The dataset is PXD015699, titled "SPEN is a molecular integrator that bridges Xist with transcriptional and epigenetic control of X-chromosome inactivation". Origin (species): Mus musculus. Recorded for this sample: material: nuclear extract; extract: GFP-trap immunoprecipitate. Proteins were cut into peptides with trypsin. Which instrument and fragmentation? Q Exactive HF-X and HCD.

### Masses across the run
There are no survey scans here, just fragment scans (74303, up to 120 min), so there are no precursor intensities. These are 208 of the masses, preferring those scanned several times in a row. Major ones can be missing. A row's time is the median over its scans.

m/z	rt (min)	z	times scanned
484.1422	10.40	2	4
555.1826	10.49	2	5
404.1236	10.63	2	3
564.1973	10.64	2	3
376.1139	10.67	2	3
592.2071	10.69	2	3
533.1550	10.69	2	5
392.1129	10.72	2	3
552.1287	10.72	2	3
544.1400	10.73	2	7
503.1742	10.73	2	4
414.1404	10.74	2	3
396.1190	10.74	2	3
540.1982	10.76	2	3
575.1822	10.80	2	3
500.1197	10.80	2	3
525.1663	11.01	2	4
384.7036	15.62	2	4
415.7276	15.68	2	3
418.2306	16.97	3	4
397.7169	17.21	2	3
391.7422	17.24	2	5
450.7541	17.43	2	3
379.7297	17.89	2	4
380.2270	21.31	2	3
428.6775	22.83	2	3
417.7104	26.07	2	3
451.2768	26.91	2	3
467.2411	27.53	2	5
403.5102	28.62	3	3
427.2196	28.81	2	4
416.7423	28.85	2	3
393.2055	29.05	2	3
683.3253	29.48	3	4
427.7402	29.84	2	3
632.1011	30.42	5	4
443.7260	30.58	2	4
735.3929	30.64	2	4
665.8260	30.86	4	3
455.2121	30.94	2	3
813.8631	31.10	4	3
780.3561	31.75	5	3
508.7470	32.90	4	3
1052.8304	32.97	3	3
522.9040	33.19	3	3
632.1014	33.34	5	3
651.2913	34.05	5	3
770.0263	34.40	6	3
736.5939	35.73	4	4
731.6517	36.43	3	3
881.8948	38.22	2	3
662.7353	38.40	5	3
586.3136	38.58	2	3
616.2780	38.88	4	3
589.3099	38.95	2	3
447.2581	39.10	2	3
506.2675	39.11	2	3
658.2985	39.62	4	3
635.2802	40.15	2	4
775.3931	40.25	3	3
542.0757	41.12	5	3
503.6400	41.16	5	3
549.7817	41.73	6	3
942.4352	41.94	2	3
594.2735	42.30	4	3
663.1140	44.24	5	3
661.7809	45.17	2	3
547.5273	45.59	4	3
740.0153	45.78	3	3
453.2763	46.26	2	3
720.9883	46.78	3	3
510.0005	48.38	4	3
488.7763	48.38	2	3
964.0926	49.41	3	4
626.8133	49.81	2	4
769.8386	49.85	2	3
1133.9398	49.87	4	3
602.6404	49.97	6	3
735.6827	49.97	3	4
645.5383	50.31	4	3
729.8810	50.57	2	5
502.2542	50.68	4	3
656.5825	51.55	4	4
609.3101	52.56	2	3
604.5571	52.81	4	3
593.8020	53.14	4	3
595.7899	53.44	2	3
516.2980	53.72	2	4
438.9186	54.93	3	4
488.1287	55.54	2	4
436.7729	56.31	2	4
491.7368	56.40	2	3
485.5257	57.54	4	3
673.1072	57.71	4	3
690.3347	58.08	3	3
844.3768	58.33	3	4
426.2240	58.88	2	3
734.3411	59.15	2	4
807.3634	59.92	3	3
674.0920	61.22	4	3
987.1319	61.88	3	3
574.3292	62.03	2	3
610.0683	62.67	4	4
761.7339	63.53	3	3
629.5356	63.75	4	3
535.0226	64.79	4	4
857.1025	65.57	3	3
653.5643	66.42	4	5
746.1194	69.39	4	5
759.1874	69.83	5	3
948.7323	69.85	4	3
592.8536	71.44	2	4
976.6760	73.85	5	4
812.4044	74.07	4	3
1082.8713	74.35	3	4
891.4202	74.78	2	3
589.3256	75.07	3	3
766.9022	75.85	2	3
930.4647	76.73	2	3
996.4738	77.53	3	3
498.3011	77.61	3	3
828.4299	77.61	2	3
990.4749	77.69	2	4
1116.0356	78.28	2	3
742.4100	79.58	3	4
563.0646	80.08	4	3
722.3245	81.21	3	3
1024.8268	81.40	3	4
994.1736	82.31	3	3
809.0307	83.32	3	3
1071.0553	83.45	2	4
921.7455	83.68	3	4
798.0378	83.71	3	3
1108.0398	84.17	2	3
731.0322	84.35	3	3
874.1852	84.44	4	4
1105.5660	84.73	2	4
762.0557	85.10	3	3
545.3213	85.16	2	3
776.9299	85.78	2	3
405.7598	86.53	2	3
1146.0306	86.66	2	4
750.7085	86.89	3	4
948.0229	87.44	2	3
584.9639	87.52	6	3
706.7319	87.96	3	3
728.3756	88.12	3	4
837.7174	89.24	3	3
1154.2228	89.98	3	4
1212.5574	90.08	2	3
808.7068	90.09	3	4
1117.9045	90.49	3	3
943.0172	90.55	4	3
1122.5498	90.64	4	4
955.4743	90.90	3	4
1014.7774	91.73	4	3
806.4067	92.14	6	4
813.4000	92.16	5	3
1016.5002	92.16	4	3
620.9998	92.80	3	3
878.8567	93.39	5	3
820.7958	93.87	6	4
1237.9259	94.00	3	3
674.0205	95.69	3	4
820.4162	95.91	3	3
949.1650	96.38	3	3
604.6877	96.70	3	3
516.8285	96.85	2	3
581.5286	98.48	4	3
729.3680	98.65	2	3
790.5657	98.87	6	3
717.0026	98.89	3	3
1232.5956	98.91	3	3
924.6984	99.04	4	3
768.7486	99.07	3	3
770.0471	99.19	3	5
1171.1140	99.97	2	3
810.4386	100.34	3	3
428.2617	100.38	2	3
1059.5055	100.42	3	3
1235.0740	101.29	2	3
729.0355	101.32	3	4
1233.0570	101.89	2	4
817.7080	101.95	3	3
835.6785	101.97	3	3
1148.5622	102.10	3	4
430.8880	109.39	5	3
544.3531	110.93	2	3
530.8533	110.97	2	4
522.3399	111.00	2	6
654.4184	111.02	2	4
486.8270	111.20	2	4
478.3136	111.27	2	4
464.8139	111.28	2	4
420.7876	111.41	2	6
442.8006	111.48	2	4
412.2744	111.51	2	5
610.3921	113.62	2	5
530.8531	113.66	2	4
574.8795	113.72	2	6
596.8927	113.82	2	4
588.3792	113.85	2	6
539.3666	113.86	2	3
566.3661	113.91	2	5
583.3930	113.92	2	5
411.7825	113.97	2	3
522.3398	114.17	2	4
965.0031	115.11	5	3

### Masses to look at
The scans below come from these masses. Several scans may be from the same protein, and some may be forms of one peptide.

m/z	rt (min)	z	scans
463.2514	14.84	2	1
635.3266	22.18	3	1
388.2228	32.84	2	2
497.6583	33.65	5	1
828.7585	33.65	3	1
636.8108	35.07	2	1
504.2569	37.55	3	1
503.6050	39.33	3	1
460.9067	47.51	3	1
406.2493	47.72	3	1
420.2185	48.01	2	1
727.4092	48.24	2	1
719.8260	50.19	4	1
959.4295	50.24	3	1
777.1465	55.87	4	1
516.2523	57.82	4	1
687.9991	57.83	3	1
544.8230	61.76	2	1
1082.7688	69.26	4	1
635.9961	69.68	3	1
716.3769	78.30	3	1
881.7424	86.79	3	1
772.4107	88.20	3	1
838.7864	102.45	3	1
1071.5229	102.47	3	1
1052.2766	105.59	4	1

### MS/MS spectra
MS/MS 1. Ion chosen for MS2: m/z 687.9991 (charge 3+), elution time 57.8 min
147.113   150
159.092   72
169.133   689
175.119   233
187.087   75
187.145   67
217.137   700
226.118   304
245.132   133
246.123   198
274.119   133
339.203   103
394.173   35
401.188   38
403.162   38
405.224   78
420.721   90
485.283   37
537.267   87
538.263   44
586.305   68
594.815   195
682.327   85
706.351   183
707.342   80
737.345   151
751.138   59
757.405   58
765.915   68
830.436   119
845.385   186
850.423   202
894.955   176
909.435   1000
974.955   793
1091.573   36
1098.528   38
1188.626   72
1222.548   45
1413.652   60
What each peak is: y1 +K = 147.113 | y4 +EFN = 537.267 | y6(2+) +FR = 420.721 | y8 +EE = 1098.528 | y11 +PSM = 1413.652 | y14(2+) +TFR = 909.435 | y15(2+) +M = 974.955 | b2 +IM = 245.132 | b10 = 1222.548 | a2 = 217.137 | precursor-NH3(3+) = 682.327 | int. TFR = 405.224
Peptide candidates:
1. IMTFRPSMEEFREFNK 90%
Protein: Lysine-specific demethylase 4C (Kdm4c, Q8VCD7)

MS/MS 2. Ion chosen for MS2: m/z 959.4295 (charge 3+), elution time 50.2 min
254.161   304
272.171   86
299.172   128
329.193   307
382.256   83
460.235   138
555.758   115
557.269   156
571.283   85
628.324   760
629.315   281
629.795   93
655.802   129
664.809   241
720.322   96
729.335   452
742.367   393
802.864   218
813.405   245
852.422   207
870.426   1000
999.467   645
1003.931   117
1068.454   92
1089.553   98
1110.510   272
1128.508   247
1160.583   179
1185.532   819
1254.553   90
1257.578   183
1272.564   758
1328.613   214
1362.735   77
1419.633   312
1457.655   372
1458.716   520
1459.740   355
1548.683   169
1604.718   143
What each peak is: y2 +PR = 272.171 | y3 +G = 329.193 | y4 +M = 460.235 | y6 +PA = 628.324 | y7 +N = 742.367 | y8 +A = 813.405 | y9 +G = 870.426 | y10 +E = 999.467 | y11 +E = 1128.508 | y12 +G = 1185.532 | y13 +S = 1272.564 | y14 +F = 1419.633 | y15 +E = 1548.683 | b2 +RP = 254.161 | b3 +K = 382.256 | b7 = 852.422 | b9 +EE = 1110.510 | b9(2+) = 555.758 | b10 +F = 1257.578 | b11 +A = 1328.613 | b11(2+) = 664.809 | b12 +E = 1457.655 | b12(2+) = 729.335 | b13 +F = 1604.718 | b13(2+) = 802.864 | b17(2+) = 1003.931 | y13-H2O = 1254.553 | b11-H2O(2+) = 655.802 | b12-H2O(2+) = 720.322
Peptide candidates:
1. RPKPEEDEEFAEFSGEEGANPAMGPR 99%
Protein: Lysine-specific demethylase 4C (Kdm4c, Q8VCD7)

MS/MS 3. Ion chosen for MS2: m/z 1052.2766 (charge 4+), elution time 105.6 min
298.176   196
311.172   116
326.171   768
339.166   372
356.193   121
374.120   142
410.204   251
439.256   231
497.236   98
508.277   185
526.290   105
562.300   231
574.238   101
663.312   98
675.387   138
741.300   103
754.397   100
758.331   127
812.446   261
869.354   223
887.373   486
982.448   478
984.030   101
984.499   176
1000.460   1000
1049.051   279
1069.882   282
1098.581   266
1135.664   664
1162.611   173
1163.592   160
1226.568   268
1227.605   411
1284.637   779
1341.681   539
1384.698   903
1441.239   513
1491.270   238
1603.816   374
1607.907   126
What each peak is: y4 = 562.300 | y5 +L = 675.387 | y6 +H = 812.446 | y9 +PLI = 1135.664 | y13 = 1607.907 | y16(2+) +ETE = 984.030 | y19(2+) +EVE = 1162.611 | y21(2+) +DE = 1284.637 | y23(2+) +SI = 1384.698 | y24(2+) +L = 1441.239 | y27(2+) +PEV = 1603.816 | b3 +QQV = 356.193 | b7 = 758.331 | b8 +E = 887.373 | b9 +L = 1000.460 | b11 +PE = 1226.568 | b3-NH3 = 339.166 | b4-NH3 = 410.204 | b5-NH3 = 497.236 | b7-NH3 = 741.300 | b8-H2O = 869.354 | b9-H2O = 982.448 | int. PEV = 326.171 | int. DEE = 374.120 | int. LPEV = 439.256 | int. PEVLS = 526.290
Peptide candidates:
1. QQVASDEELPEVLSIDEEVEETESWAKPLIHLWQTK 90%
Protein: Lysine-specific demethylase 4C (Kdm4c, Q8VCD7)

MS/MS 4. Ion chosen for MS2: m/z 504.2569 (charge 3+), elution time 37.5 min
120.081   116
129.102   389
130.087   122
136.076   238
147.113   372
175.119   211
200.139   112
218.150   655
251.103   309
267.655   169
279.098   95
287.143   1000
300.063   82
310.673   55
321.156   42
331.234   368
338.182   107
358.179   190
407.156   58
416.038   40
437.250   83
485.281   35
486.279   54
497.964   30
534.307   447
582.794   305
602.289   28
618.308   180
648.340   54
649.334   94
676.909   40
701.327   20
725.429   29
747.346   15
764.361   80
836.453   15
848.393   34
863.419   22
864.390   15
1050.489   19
What each peak is: y1 +R = 175.119 | y2 +Y = 338.182 | y3 +V = 437.250 | y4 +P = 534.307 | y4(2+) = 267.655 | y5 +D = 649.334 | y6 +D = 764.361 | y7 +V = 863.419 | b4 = 485.281 | b5 +Y = 648.340 | y2-NH3 = 321.156 | int. NEY = 407.156 | imm Y = 136.076
Peptide candidates:
1. LKNEYVDDPVYR 99%
Protein: Lysine-specific demethylase 4C (Kdm4c, Q8VCD7)

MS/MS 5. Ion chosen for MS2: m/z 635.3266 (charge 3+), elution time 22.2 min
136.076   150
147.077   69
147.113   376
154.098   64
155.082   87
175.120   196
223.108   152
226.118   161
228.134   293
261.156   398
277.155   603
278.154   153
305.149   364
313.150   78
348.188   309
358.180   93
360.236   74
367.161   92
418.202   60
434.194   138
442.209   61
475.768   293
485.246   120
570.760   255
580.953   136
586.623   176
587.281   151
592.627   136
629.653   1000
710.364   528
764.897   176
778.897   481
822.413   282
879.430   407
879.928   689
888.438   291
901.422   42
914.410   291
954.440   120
What each peak is: y1 +K = 147.113 | y2 +N = 261.156 | y3 +S = 348.188 | y4 +H = 485.246 | y8 = 954.440 | b2 +IN = 228.134 | b10(2+) = 475.768 | b14(2+) = 710.364 | b15(2+) +H = 778.897 | b16(2+) +S = 822.413 | b17(2+) +N = 879.430 | precursor-NH3(3+) = 629.653 | int. PG = 155.082 | b17(2+)+i = 879.928
Peptide candidates:
1. INAARPGGGRPGWEHSNK 90%
Protein: E3 ubiquitin-protein ligase RBBP6 (Rbbp6, P97868)

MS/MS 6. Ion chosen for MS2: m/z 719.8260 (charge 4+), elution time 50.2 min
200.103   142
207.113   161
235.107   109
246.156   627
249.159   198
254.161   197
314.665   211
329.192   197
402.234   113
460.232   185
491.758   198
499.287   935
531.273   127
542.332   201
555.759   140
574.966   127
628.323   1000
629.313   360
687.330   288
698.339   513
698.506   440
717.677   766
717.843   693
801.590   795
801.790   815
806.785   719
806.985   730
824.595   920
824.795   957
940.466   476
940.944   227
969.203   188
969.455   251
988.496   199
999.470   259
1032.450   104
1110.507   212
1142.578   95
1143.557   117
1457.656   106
The same neutral mass as scan 2, at another charge and at about the same time. Shared peaks include scan 2's b2, b9, b9(2+), b12, y3, y4, y6 and y10.
What each peak is: y3 +GPR = 329.192 | y4 +M = 460.232 | y5 +A = 531.273 | y6 +P = 628.323 | y6(2+) = 314.665 | y10 = 999.470 | b2 +RP = 254.161 | b9 = 1110.507 | b9(2+) = 555.759 | b12 +FAE = 1457.656 | b18(2+) = 1032.450
Peptide candidates:
1. RPKPEEDEEFAEFSGEEGANPAMGPR 90%
Protein: Lysine-specific demethylase 4C (Kdm4c, Q8VCD7)

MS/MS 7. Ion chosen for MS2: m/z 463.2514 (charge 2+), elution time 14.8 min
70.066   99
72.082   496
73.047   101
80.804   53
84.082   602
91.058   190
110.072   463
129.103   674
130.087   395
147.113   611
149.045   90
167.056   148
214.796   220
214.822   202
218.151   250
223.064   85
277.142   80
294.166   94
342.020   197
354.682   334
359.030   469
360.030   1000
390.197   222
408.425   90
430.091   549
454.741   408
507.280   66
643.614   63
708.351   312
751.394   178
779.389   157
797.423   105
What each peak is: y1 +K = 147.113 | y2 +A = 218.151 | b2 +HR = 294.166 | b4 +VN = 507.280 | b6 +SN = 708.351 | b6(2+) = 354.682 | b7 +A = 779.389 | b7(2+) = 390.197 | y1-H2O = 129.103 | y1-NH3 = 130.087 | b2-NH3 = 277.142 | a7 = 751.394 | precursor-NH3(2+) = 454.741 | imm V = 72.082 | imm K-NH3 = 84.082 | imm H = 110.072
Peptide candidates:
1. HRVNSNAK 95%
Protein: Lysine-specific demethylase 4C (Kdm4c, Q8VCD7)

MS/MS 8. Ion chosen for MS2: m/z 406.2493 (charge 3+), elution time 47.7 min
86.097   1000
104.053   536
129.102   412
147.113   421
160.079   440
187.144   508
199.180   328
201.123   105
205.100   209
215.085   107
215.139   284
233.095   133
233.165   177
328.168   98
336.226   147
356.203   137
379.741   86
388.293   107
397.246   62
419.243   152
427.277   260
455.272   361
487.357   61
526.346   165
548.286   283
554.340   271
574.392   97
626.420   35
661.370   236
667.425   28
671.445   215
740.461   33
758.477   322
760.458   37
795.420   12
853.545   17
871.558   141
What each peak is: y1 +K = 147.113 | y3 +LK = 388.293 | y4 +V = 487.357 | y5 +S = 574.392 | y6 +P = 671.445 | y6(2+) = 336.226 | y7 +S = 758.477 | y7(2+) = 379.741 | y8 +I = 871.558 | b2 +MT = 233.095 | y1-H2O = 129.102 | y7-H2O = 740.461 | y8-H2O = 853.545 | y8-H2O(2+) = 427.277 | b2-H2O = 215.085 | b3-H2O = 328.168 | a2 = 205.100 | int. TL-CO = 187.144 | int. IS = 201.123 | int. TL = 215.139 | int. PSVL = 397.246 | imm L/I = 86.097 | imm M = 104.053
Peptide candidates:
1. MTLISPSVLKK 99%
Protein: Lysine-specific demethylase 4C (Kdm4c, Q8VCD7)
Likely interfering peptide: RAAGVVLEMIR, charge 3, m/z 405.57; its peaks: b4 = 356.203 | y3 = 419.243 | b5 = 455.272 | y4 = 548.286 | b6 = 554.340 | y5 = 661.370 | b7 = 667.425

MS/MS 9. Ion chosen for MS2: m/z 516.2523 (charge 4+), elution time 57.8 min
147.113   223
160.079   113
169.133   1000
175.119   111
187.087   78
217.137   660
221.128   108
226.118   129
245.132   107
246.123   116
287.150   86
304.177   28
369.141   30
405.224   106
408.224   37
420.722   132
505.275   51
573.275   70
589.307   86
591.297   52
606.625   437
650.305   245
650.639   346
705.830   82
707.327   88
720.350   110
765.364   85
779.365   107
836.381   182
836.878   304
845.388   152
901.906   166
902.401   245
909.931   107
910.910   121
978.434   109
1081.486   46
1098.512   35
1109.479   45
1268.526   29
Same neutral mass as scan 1, at another charge and at about the same time. Shared peaks include that scan's b2, y1, y6(2+) and y8.
What each peak is: y1 +K = 147.113 | y3 +FN = 408.224 | y6(2+) +FRE = 420.722 | y8 +EE = 1098.512 | y11(2+) +PSM = 707.327 | y14(3+) +TFR = 606.625 | y15(3+) +M = 650.305 | b2 +IM = 245.132 | y8-NH3 = 1081.486 | a2 = 217.137 | int. TFR = 405.224 | y15(3+)+i = 650.639
Peptide candidates:
1. IMTFRPSMEEFREFNK 90%
Protein: Lysine-specific demethylase 4C (Kdm4c, Q8VCD7)

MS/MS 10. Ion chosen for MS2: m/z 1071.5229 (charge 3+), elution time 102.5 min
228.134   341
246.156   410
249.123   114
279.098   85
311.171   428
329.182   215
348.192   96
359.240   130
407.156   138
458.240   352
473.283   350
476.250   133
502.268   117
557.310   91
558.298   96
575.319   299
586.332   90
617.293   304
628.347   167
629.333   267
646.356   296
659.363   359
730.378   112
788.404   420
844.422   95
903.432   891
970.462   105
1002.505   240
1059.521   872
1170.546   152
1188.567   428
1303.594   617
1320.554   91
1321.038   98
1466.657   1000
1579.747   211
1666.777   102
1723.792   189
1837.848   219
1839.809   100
What each peak is: y2 +AR = 246.156 | y3 +I = 359.240 | y4 +N = 473.283 | y5 +W = 659.363 | y6 +E = 788.404 | y7 +D = 903.432 | y8 +V = 1002.505 | y9 +G = 1059.521 | y10 +E = 1188.567 | y11 +D = 1303.594 | y12 +Y = 1466.657 | y13 +I = 1579.747 | y14 +S = 1666.777 | y15 +G = 1723.792 | y16 +N = 1837.848 | b2 +NL = 228.134 | b3 +T = 329.182 | b4 +F = 476.250 | b5 +V = 575.319 | b6 +A = 646.356 | y10-H2O = 1170.546 | b3-H2O = 311.171 | b4-H2O = 458.240 | b5-H2O = 557.310 | b5-NH3 = 558.298 | b6-H2O = 628.347 | b6-NH3 = 629.333 | int. TF = 249.123 | int. YD = 279.098 | int. TFV = 348.192 | int. YGAD = 407.156 | int. PIYGA = 502.268 | int. PIYGAD = 617.293
Peptide candidates:
1. NLTFVAPIYGADINGSIYDEGVDEWNIAR 99%
Protein: Lysine-specific demethylase 4C (Kdm4c, Q8VCD7)

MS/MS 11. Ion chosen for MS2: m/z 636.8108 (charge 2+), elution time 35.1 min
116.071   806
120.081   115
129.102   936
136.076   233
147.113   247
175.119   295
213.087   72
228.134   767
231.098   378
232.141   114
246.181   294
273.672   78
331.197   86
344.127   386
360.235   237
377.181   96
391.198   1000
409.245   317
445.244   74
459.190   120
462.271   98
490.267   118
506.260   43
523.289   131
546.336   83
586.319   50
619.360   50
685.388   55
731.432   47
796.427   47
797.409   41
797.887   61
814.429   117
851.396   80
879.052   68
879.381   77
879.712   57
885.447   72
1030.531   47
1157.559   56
What each peak is: y1 +P = 116.071 | y2 +D = 231.098 | y4 +PM = 459.190 | b5 = 586.319 | b6 +V = 685.388 | b7 +E = 814.429 | b10 +PMD = 1157.559 | y2-H2O = 213.087 | y3-H2O = 344.127 | b7-H2O = 796.427 | b7-NH3 = 797.409
Peptide candidates:
1. VKQETVEPMDP 99%
Protein: PR domain zinc finger protein 1 (Prdm1, Q60636)

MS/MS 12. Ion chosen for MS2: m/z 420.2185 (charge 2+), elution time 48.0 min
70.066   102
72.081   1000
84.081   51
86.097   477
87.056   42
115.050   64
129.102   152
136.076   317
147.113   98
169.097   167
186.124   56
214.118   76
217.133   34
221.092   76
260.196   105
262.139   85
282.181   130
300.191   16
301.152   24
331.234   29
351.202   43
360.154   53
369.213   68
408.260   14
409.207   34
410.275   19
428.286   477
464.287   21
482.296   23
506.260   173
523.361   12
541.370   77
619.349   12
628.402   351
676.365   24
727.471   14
What each peak is: y1 +K = 147.113 | y2 +D = 262.139 | y3 +F = 409.207 | y4 +P = 506.260 | y5 +I = 619.349 | y6 +G = 676.365 | b2 +YG = 221.092 | y1-H2O = 129.102 | int. PFD = 360.154 | imm P = 70.066 | imm K-NH3 = 84.081 | imm L/I = 86.097 | imm Y = 136.076
Peptide candidates:
1. YGIPFDK 99%
Protein: Lysine-specific demethylase 4C (Kdm4c, Q8VCD7) (or a close relative)

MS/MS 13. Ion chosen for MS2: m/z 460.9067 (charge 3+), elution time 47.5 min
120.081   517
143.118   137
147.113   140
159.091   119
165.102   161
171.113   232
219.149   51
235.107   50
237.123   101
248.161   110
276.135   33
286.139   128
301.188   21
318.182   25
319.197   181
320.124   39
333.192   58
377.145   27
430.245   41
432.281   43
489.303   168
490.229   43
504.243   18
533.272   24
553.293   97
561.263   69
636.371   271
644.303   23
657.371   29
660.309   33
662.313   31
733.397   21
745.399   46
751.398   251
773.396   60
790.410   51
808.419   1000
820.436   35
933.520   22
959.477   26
What each peak is: y1 +K = 147.113 | y2 +W = 333.192 | y8(2+) = 553.293 | b2 +FQ = 276.135 | int. PDRYQ = 660.309 | int. PDRYQI = 773.396 | imm F = 120.081 | imm W = 159.091
Peptide candidates:
1. FQPDRYQIWK 90%
Protein: Lysine-specific demethylase 4C (Kdm4c, Q8VCD7)
Likely interfering peptide: IGDFGLATK, charge 2, m/z 461.26; its peaks: b2 = 171.113 | y2 = 248.161 | b3 = 286.139 | y3 = 319.197 | y4 = 432.281 | y5 = 489.303 | b5 = 490.229 | y6 = 636.371 | y7 = 751.398 | y8 = 808.419

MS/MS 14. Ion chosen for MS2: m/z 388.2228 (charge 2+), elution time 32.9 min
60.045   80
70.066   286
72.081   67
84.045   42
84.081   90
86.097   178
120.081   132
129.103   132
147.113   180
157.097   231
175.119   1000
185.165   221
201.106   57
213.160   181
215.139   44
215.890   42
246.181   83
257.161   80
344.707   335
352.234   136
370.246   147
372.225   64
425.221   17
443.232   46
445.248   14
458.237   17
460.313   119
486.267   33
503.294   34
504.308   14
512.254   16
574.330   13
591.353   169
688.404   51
What each peak is: y1 +K = 147.113 | y2 +V = 246.181 | y4 +TL = 460.313 | y5 +M = 591.353 | y6 +P = 688.404 | y6(2+) = 344.707 | y1-H2O = 129.103 | y5-NH3 = 574.330 | b5-H2O = 512.254 | a1 = 60.045 | a2 = 157.097 | int. LV-CO = 185.165 | int. LV = 213.160 | int. TL = 215.139 | int. PMTL = 443.232 | int. MTLV = 445.248 | imm P = 70.066 | imm V = 72.081 | imm K-NH3 = 84.081 | imm L/I = 86.097
Peptide candidates:
1. SPMTLVK 98%
Protein: Lysine-specific demethylase 4C (Kdm4c, Q8VCD7)

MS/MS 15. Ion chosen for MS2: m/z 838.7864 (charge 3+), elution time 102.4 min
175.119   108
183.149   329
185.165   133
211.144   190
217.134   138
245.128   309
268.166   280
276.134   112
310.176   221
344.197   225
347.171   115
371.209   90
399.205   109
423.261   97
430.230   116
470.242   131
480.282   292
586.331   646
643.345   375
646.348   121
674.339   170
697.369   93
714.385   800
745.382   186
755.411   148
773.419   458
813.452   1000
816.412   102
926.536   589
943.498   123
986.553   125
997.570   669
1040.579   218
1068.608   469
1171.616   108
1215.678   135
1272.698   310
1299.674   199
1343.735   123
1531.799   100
What each peak is: y2 +YK = 310.176 | y3 +L = 423.261 | y4 +G = 480.282 | y5 +Y = 643.345 | y6 +A = 714.385 | y7 +V = 813.452 | y8 +I = 926.536 | y9 +A = 997.570 | y10 +A = 1068.608 | y11 +F = 1215.678 | y12 +G = 1272.698 | y13 +A = 1343.735 | y15 +GM = 1531.799 | b4 = 430.230 | b7 +PFV = 773.419 | b10 +PIG = 1040.579 | b11 +M = 1171.616 | b13 +AG = 1299.674 | b7-H2O = 755.411 | int. PI-CO = 183.149 | int. PI = 211.144 | int. PF-CO = 217.134 | int. PF = 245.128 | int. PIG = 268.166 | int. AGF = 276.134 | int. PFV = 344.197 | int. AGFA = 347.171 | int. PIGM = 399.205 | int. PIGMA = 470.242
Peptide candidates:
1. AKETPFVPIGMAGFAAIVAYGLYK 99%
Protein: HIG1 domain family member 1A, mitochondrial (Higd1a, Q9JLR9)

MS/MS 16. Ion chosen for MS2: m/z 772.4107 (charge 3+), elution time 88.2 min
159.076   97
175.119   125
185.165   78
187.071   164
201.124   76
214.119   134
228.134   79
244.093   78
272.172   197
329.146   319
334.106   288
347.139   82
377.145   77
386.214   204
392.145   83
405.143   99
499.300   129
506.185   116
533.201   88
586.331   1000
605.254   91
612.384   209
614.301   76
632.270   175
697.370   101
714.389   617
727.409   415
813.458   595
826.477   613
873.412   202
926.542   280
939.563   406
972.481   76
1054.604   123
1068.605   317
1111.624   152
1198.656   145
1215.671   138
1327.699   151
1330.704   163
Relative to scan 15, this peptide measures about 199.13 Da lighter. Shared peaks include that scan's y6, y7, y8, y10 and y11. Moved by the same mass: that scan's b11 to 972.481 (b9 here).
What each peak is: y6 = 714.389 | y7 +V = 813.458 | y8 +I = 926.542 | y10 +AA = 1068.605 | y11 +F = 1215.671 | b9 = 972.481 | y11-NH3 = 1198.656
Peptide candidates:
1. ETPFVPIGMAGFAAIVAYGLYK 85%
2. anything else 15%
Protein: HIG1 domain family member 1A, mitochondrial (Higd1a, Q9JLR9)

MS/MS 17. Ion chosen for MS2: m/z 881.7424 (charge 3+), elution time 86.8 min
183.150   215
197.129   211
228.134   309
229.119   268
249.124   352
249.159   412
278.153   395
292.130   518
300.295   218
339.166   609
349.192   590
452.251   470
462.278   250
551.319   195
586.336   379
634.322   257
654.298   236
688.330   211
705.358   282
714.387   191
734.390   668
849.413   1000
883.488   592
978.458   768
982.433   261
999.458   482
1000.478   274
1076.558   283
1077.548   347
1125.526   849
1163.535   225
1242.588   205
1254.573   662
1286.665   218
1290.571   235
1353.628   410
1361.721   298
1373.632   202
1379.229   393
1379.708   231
What each peak is: y2 +MK = 278.153 | y3 +A = 349.192 | y4 +I = 462.278 | y7 +GSQ = 734.390 | y8 +D = 849.413 | y9 +E = 978.458 | y10 +F = 1125.526 | y11 +E = 1254.573 | y12 +V = 1353.628 | b6 = 634.322 | b7 +A = 705.358 | b9 +YM = 999.458 | b11 +YQ = 1290.571 | b7-NH3 = 688.330 | b9-NH3 = 982.433 | a2 = 249.159 | int. QV = 228.134 | int. VE = 229.119 | int. YQ = 292.130
Peptide candidates:
1. YLGSNVAYMYQVEFEDGSQIAMK 99%
Protein: Lysine-specific demethylase 4C (Kdm4c, Q8VCD7)

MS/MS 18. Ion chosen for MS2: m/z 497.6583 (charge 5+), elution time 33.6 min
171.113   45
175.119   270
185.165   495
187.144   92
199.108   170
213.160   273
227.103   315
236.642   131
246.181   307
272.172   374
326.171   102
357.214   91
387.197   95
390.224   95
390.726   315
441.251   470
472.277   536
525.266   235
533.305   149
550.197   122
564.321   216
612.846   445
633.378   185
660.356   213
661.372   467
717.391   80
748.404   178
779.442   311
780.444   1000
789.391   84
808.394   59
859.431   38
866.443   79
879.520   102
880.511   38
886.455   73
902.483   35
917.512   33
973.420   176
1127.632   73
What each peak is: y2 +VK = 246.181 | y4 +PE = 472.277 | y4(2+) = 236.642 | y6 +ST = 660.356 | y8 +PE = 886.455 | y3-H2O = 357.214 | b5-NH3 = 525.266
Peptide candidates:
1. QGKDIYTIDHTKPTPESTPEVK 60%
2. anything else 40%
Protein: Lysine-specific demethylase 4C (Kdm4c, Q8VCD7), if the peptide is right

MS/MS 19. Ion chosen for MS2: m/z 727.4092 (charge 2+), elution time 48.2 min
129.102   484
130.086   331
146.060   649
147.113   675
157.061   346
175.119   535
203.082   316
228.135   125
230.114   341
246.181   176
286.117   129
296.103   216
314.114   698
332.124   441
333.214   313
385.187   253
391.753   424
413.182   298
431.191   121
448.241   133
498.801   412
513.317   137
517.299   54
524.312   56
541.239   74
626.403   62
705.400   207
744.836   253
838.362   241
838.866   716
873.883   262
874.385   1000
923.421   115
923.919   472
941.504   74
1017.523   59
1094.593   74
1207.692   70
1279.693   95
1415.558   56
What each peak is: y1 +R = 175.119 | y4 +PLQ = 513.317 | y5 +I = 626.403 | y6(2+) +R = 391.753 | y8(2+) +VD = 498.801 | b2 +TQ = 230.114 | b8 = 941.504 | b11 +PLQ = 1279.693 | y9-NH3 = 1094.593
Peptide candidates:
1. TQIDVDRIPLQR 99%
Protein: Lysine-specific demethylase 4C (Kdm4c, Q8VCD7)

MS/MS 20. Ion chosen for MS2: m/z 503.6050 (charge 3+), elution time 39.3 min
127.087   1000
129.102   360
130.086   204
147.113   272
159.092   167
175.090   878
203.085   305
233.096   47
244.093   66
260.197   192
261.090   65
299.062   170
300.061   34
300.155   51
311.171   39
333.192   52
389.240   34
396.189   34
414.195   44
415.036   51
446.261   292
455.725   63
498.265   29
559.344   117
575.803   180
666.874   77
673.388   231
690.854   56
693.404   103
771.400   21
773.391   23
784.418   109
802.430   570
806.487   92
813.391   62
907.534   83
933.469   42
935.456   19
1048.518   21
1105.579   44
What each peak is: y1 +K = 147.113 | y2 +W = 333.192 | y8 = 1105.579 | y10(2+) +FQ = 690.854 | y1-H2O = 129.102 | y1-NH3 = 130.086 | imm W = 159.092
Peptide candidates:
1. KFQPDRYQIWK 90%
Protein: Lysine-specific demethylase 4C (Kdm4c, Q8VCD7)
Likely interfering peptide: AMENIGELK, charge 2, m/z 502.76; its peaks: b2 = 203.085 | y2 = 260.197 | y3 = 389.240 | y4 = 446.261 | y5 = 559.344 | y6 = 673.388 | y7 = 802.430 | y8 = 933.469

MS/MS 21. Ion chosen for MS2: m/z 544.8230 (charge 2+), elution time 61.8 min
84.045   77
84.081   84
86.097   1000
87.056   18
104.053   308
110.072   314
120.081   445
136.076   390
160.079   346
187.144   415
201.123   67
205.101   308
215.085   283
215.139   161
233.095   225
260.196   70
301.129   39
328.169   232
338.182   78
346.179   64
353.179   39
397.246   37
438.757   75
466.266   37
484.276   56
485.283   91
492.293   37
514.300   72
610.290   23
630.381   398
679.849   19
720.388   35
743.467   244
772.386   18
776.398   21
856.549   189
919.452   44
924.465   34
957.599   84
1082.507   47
Compared with scan 8, this peptide measures about 128.09 Da lighter. Recurring here: scan 8's b2. Shifted by that mass: scan 8's y3 to 260.196 (y2 here), y7 to 630.381 (y6 here), y8 to 743.467 (y7 here).
What each peak is: y2 +LK = 260.196 | y6 = 630.381 | y7 +I = 743.467 | y8 +L = 856.549 | y9 +T = 957.599 | b2 +MT = 233.095 | b3 +L = 346.179 | b2-H2O = 215.085 | b3-H2O = 328.169 | a2 = 205.101 | int. TL-CO = 187.144 | int. IS = 201.123 | int. TL = 215.139 | int. PSVL = 397.246 | imm K-NH3 = 84.081 | imm L/I = 86.097 | imm M = 104.053
Peptide candidates:
1. MTLISPSVLK 99%
Protein: Lysine-specific demethylase 4C (Kdm4c, Q8VCD7)

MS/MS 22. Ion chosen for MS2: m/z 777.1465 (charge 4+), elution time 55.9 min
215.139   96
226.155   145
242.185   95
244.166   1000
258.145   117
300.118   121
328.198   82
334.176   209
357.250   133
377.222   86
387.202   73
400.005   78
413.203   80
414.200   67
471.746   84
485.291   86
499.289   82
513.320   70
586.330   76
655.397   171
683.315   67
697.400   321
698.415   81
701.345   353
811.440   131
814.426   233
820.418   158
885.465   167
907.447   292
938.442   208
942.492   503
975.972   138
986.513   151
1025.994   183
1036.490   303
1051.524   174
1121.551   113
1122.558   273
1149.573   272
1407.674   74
What each peak is: y2 +PK = 244.166 | y3 +I = 357.250 | y8 = 885.465 | y9 +T = 986.513 | y10 +Y = 1149.573 | y12 +EE = 1407.674 | y18(2+) = 1025.994 | b2 +LK = 242.185 | b5 +AAD = 499.289 | b6 +S = 586.330 | b7 +D = 701.345 | b8 +L = 814.426 | b9 +Q = 942.492 | b9(2+) = 471.746 | y2-H2O = 226.155 | b19-H2O(2+) = 1051.524 | int. IT = 215.139 | int. KE = 258.145 | int. DNAL = 414.200
Peptide candidates:
1. LKAADSDLQITNAQTKEEYTDDNALIPK 90%
Protein: E3 ubiquitin-protein ligase RBBP6 (Rbbp6, P97868)

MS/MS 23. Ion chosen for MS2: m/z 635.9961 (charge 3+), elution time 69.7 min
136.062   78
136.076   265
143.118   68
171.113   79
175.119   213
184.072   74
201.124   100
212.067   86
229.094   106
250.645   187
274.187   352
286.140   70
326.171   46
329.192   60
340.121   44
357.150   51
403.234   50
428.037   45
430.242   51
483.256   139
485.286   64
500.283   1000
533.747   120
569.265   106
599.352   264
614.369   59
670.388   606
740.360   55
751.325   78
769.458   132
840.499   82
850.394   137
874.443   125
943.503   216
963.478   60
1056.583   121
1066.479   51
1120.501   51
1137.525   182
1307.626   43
What each peak is: y1 +R = 175.119 | y2 +V = 274.187 | y3 +E = 403.234 | y4 +P = 500.283 | y4(2+) = 250.645 | y5 +V = 599.352 | y6 +A = 670.388 | y7 +V = 769.458 | y8 +A = 840.499 | y9 +C = 943.503 | y10 +I = 1056.583 | b2 +NN = 229.094 | b3 +Q = 357.150 | b6 +WAH = 751.325 | b7 +V = 850.394 | b8 +I = 963.478 | b9 +C = 1066.479 | b9(2+) = 533.747 | b10 +A = 1137.525 | b10(2+) = 569.265 | b12 +VA = 1307.626 | y4-NH3 = 483.256 | b2-NH3 = 212.067 | b3-NH3 = 340.121 | b10-NH3 = 1120.501 | int. AV-CO = 143.118 | int. AV = 171.113 | int. VPE = 326.171
Peptide candidates:
1. NNQWAHVICAVAVPEVR 99%
Protein: Lysine-specific demethylase 4C (Kdm4c, Q8VCD7)

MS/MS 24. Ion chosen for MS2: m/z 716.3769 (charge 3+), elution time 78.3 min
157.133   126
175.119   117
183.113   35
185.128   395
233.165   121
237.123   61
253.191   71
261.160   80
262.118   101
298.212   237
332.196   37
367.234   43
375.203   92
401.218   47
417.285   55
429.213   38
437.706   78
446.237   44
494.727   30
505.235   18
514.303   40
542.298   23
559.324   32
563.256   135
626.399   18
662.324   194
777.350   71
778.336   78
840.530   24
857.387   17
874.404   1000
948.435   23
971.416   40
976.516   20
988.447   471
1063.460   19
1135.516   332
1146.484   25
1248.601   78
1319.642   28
What each peak is: y1 +R = 175.119 | y5 = 505.235 | y8 +GSE = 778.336 | y10 +GI = 948.435 | y11 +D = 1063.460 | b6 = 626.399 | b8 +LT = 840.530
Peptide candidates:
1. RVVASLLTLMDGIGSEGSEGR 90%
Protein: ATPase family gene 2 protein homolog A (Afg2a, Q3UMC0)

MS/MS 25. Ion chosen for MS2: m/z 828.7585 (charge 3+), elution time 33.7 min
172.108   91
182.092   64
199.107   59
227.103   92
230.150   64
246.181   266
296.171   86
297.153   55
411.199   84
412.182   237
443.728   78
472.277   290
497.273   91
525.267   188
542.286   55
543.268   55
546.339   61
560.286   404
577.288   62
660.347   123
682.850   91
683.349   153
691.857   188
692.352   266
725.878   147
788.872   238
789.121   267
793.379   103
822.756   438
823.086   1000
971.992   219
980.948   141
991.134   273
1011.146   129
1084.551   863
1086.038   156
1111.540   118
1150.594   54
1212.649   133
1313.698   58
What each peak is: y2 +VK = 246.181 | y4 +PE = 472.277 | y6 +ST = 660.347 | y8(2+) +PE = 443.728 | y10 +PT = 1084.551 | y11 +K = 1212.649 | y12 +T = 1313.698 | y13(2+) +H = 725.878 | y17(2+) = 971.992 | y19(2+) +DI = 1086.038 | b5 = 542.286 | b3-H2O = 296.171 | b3-NH3 = 297.153 | b4-H2O = 411.199 | b4-NH3 = 412.182 | b5-NH3 = 525.267 | b10-H2O(2+) = 577.288 | b12-H2O(2+) = 691.857 | b12-NH3(2+) = 692.352 | b20-NH3(2+) = 1111.540 | precursor-H2O(3+) = 822.756 | precursor-NH3(3+) = 823.086 | int. PT = 199.107 | int. PE = 227.103 | int. TK = 230.150
Peptide candidates:
1. QGKDIYTIDHTKPTPESTPEVK 90%
Protein: Lysine-specific demethylase 4C (Kdm4c, Q8VCD7)

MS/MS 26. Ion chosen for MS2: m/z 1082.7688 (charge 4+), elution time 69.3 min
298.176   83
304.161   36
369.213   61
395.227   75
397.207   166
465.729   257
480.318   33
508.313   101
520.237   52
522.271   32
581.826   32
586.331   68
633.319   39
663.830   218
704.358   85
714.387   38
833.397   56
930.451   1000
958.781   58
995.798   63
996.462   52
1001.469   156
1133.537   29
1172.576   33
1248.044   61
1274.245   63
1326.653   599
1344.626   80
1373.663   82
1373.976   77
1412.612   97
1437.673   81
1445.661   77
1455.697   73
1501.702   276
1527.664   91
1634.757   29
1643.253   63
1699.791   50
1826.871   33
What each peak is: y2 +ER = 304.161 | y4 +SE = 520.237 | y5 +L = 633.319 | y6 +A = 704.358 | y7 +E = 833.397 | y8 +P = 930.451 | y8(2+) = 465.729 | y9(2+) +I = 522.271 | y10 +E = 1172.576 | y12 +PG = 1326.653 | y12(2+) = 663.830 | y13 +E = 1455.697 | y17 = 1826.871 | y35(3+) = 1274.245 | b3 +IPS = 298.176 | b4 +P = 395.227 | b5 +L = 508.313 | b11(2+) = 581.826 | b28(2+) = 1501.702 | b28(3+) = 1001.469 | b31(2+) +PGE = 1643.253 | b32(2+) +I = 1699.791 | b32(3+) = 1133.537 | y13-H2O = 1437.673 | a5 = 480.318 | int. LEPG = 397.207
Peptide candidates:
1. IPSPLPESNKVLTEGEENDEEGHGSNLEPGEIPEALSEER 90%
Protein: Lysine-specific demethylase 4C (Kdm4c, Q8VCD7)

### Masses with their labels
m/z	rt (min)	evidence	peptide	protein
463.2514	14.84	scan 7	HRVNSNAK	Kdm4c
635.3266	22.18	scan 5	INAARPGGGRPGWEHSNK	Rbbp6
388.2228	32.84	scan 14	SPMTLVK	Kdm4c
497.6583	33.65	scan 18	QGKDIYTIDHTKPTPESTPEVK (uncertain)	Kdm4c, if the peptide is right
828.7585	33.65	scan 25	QGKDIYTIDHTKPTPESTPEVK	Kdm4c
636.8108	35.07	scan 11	VKQETVEPMDP	Prdm1
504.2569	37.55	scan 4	LKNEYVDDPVYR	Kdm4c
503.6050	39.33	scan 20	KFQPDRYQIWK	Kdm4c
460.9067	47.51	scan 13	FQPDRYQIWK	Kdm4c
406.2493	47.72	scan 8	MTLISPSVLKK	Kdm4c
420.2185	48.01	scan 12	YGIPFDK	Kdm4c (or a close relative)
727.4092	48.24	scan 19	TQIDVDRIPLQR	Kdm4c
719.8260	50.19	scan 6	RPKPEEDEEFAEFSGEEGANPAMGPR	Kdm4c
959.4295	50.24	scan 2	RPKPEEDEEFAEFSGEEGANPAMGPR	Kdm4c
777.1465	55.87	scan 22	LKAADSDLQITNAQTKEEYTDDNALIPK	Rbbp6
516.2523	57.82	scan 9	IMTFRPSMEEFREFNK	Kdm4c
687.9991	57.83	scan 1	IMTFRPSMEEFREFNK	Kdm4c
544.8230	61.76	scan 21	MTLISPSVLK	Kdm4c
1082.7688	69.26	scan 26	IPSPLPESNKVLTEGEENDEEGHGSNLEPGEIPEALSEER	Kdm4c
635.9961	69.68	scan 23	NNQWAHVICAVAVPEVR	Kdm4c
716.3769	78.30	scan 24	RVVASLLTLMDGIGSEGSEGR	Afg2a
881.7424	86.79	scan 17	YLGSNVAYMYQVEFEDGSQIAMK	Kdm4c
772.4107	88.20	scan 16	ETPFVPIGMAGFAAIVAYGLYK	Higd1a
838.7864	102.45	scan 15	AKETPFVPIGMAGFAAIVAYGLYK	Higd1a
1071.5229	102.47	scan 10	NLTFVAPIYGADINGSIYDEGVDEWNIAR	Kdm4c
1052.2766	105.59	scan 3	QQVASDEELPEVLSIDEEVEETESWAKPLIHLWQTK	Kdm4c

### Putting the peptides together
- Scans 1, 2, 3, 4, 6, 7, 8, 9, 10, 12, 13, 14, 17, 19, 20, 21, 23, 25 and 26: 17 peptides of Lysine-specific demethylase 4C (Kdm4c, Q8VCD7). These scans cover residues 16-31, 126-154, 244-261, 325-357, 382-407, 511-550, 580-622, 768-784, 792-803, 862-869, 955-977 and 1028-1039 of its 1054 residues. 1 of the peptides could also come from a close relative. Scan 18 may belong here too.
- Scans 5 and 22: 2 peptides of E3 ubiquitin-protein ligase RBBP6 (Rbbp6, P97868). These scans cover residues 39-66 and 494-511 of its 1790 residues.
- Scans 15 and 16: 2 peptides of HIG1 domain family member 1A, mitochondrial (Higd1a, Q9JLR9). These scans cover residues 24-47 of its 95 residues.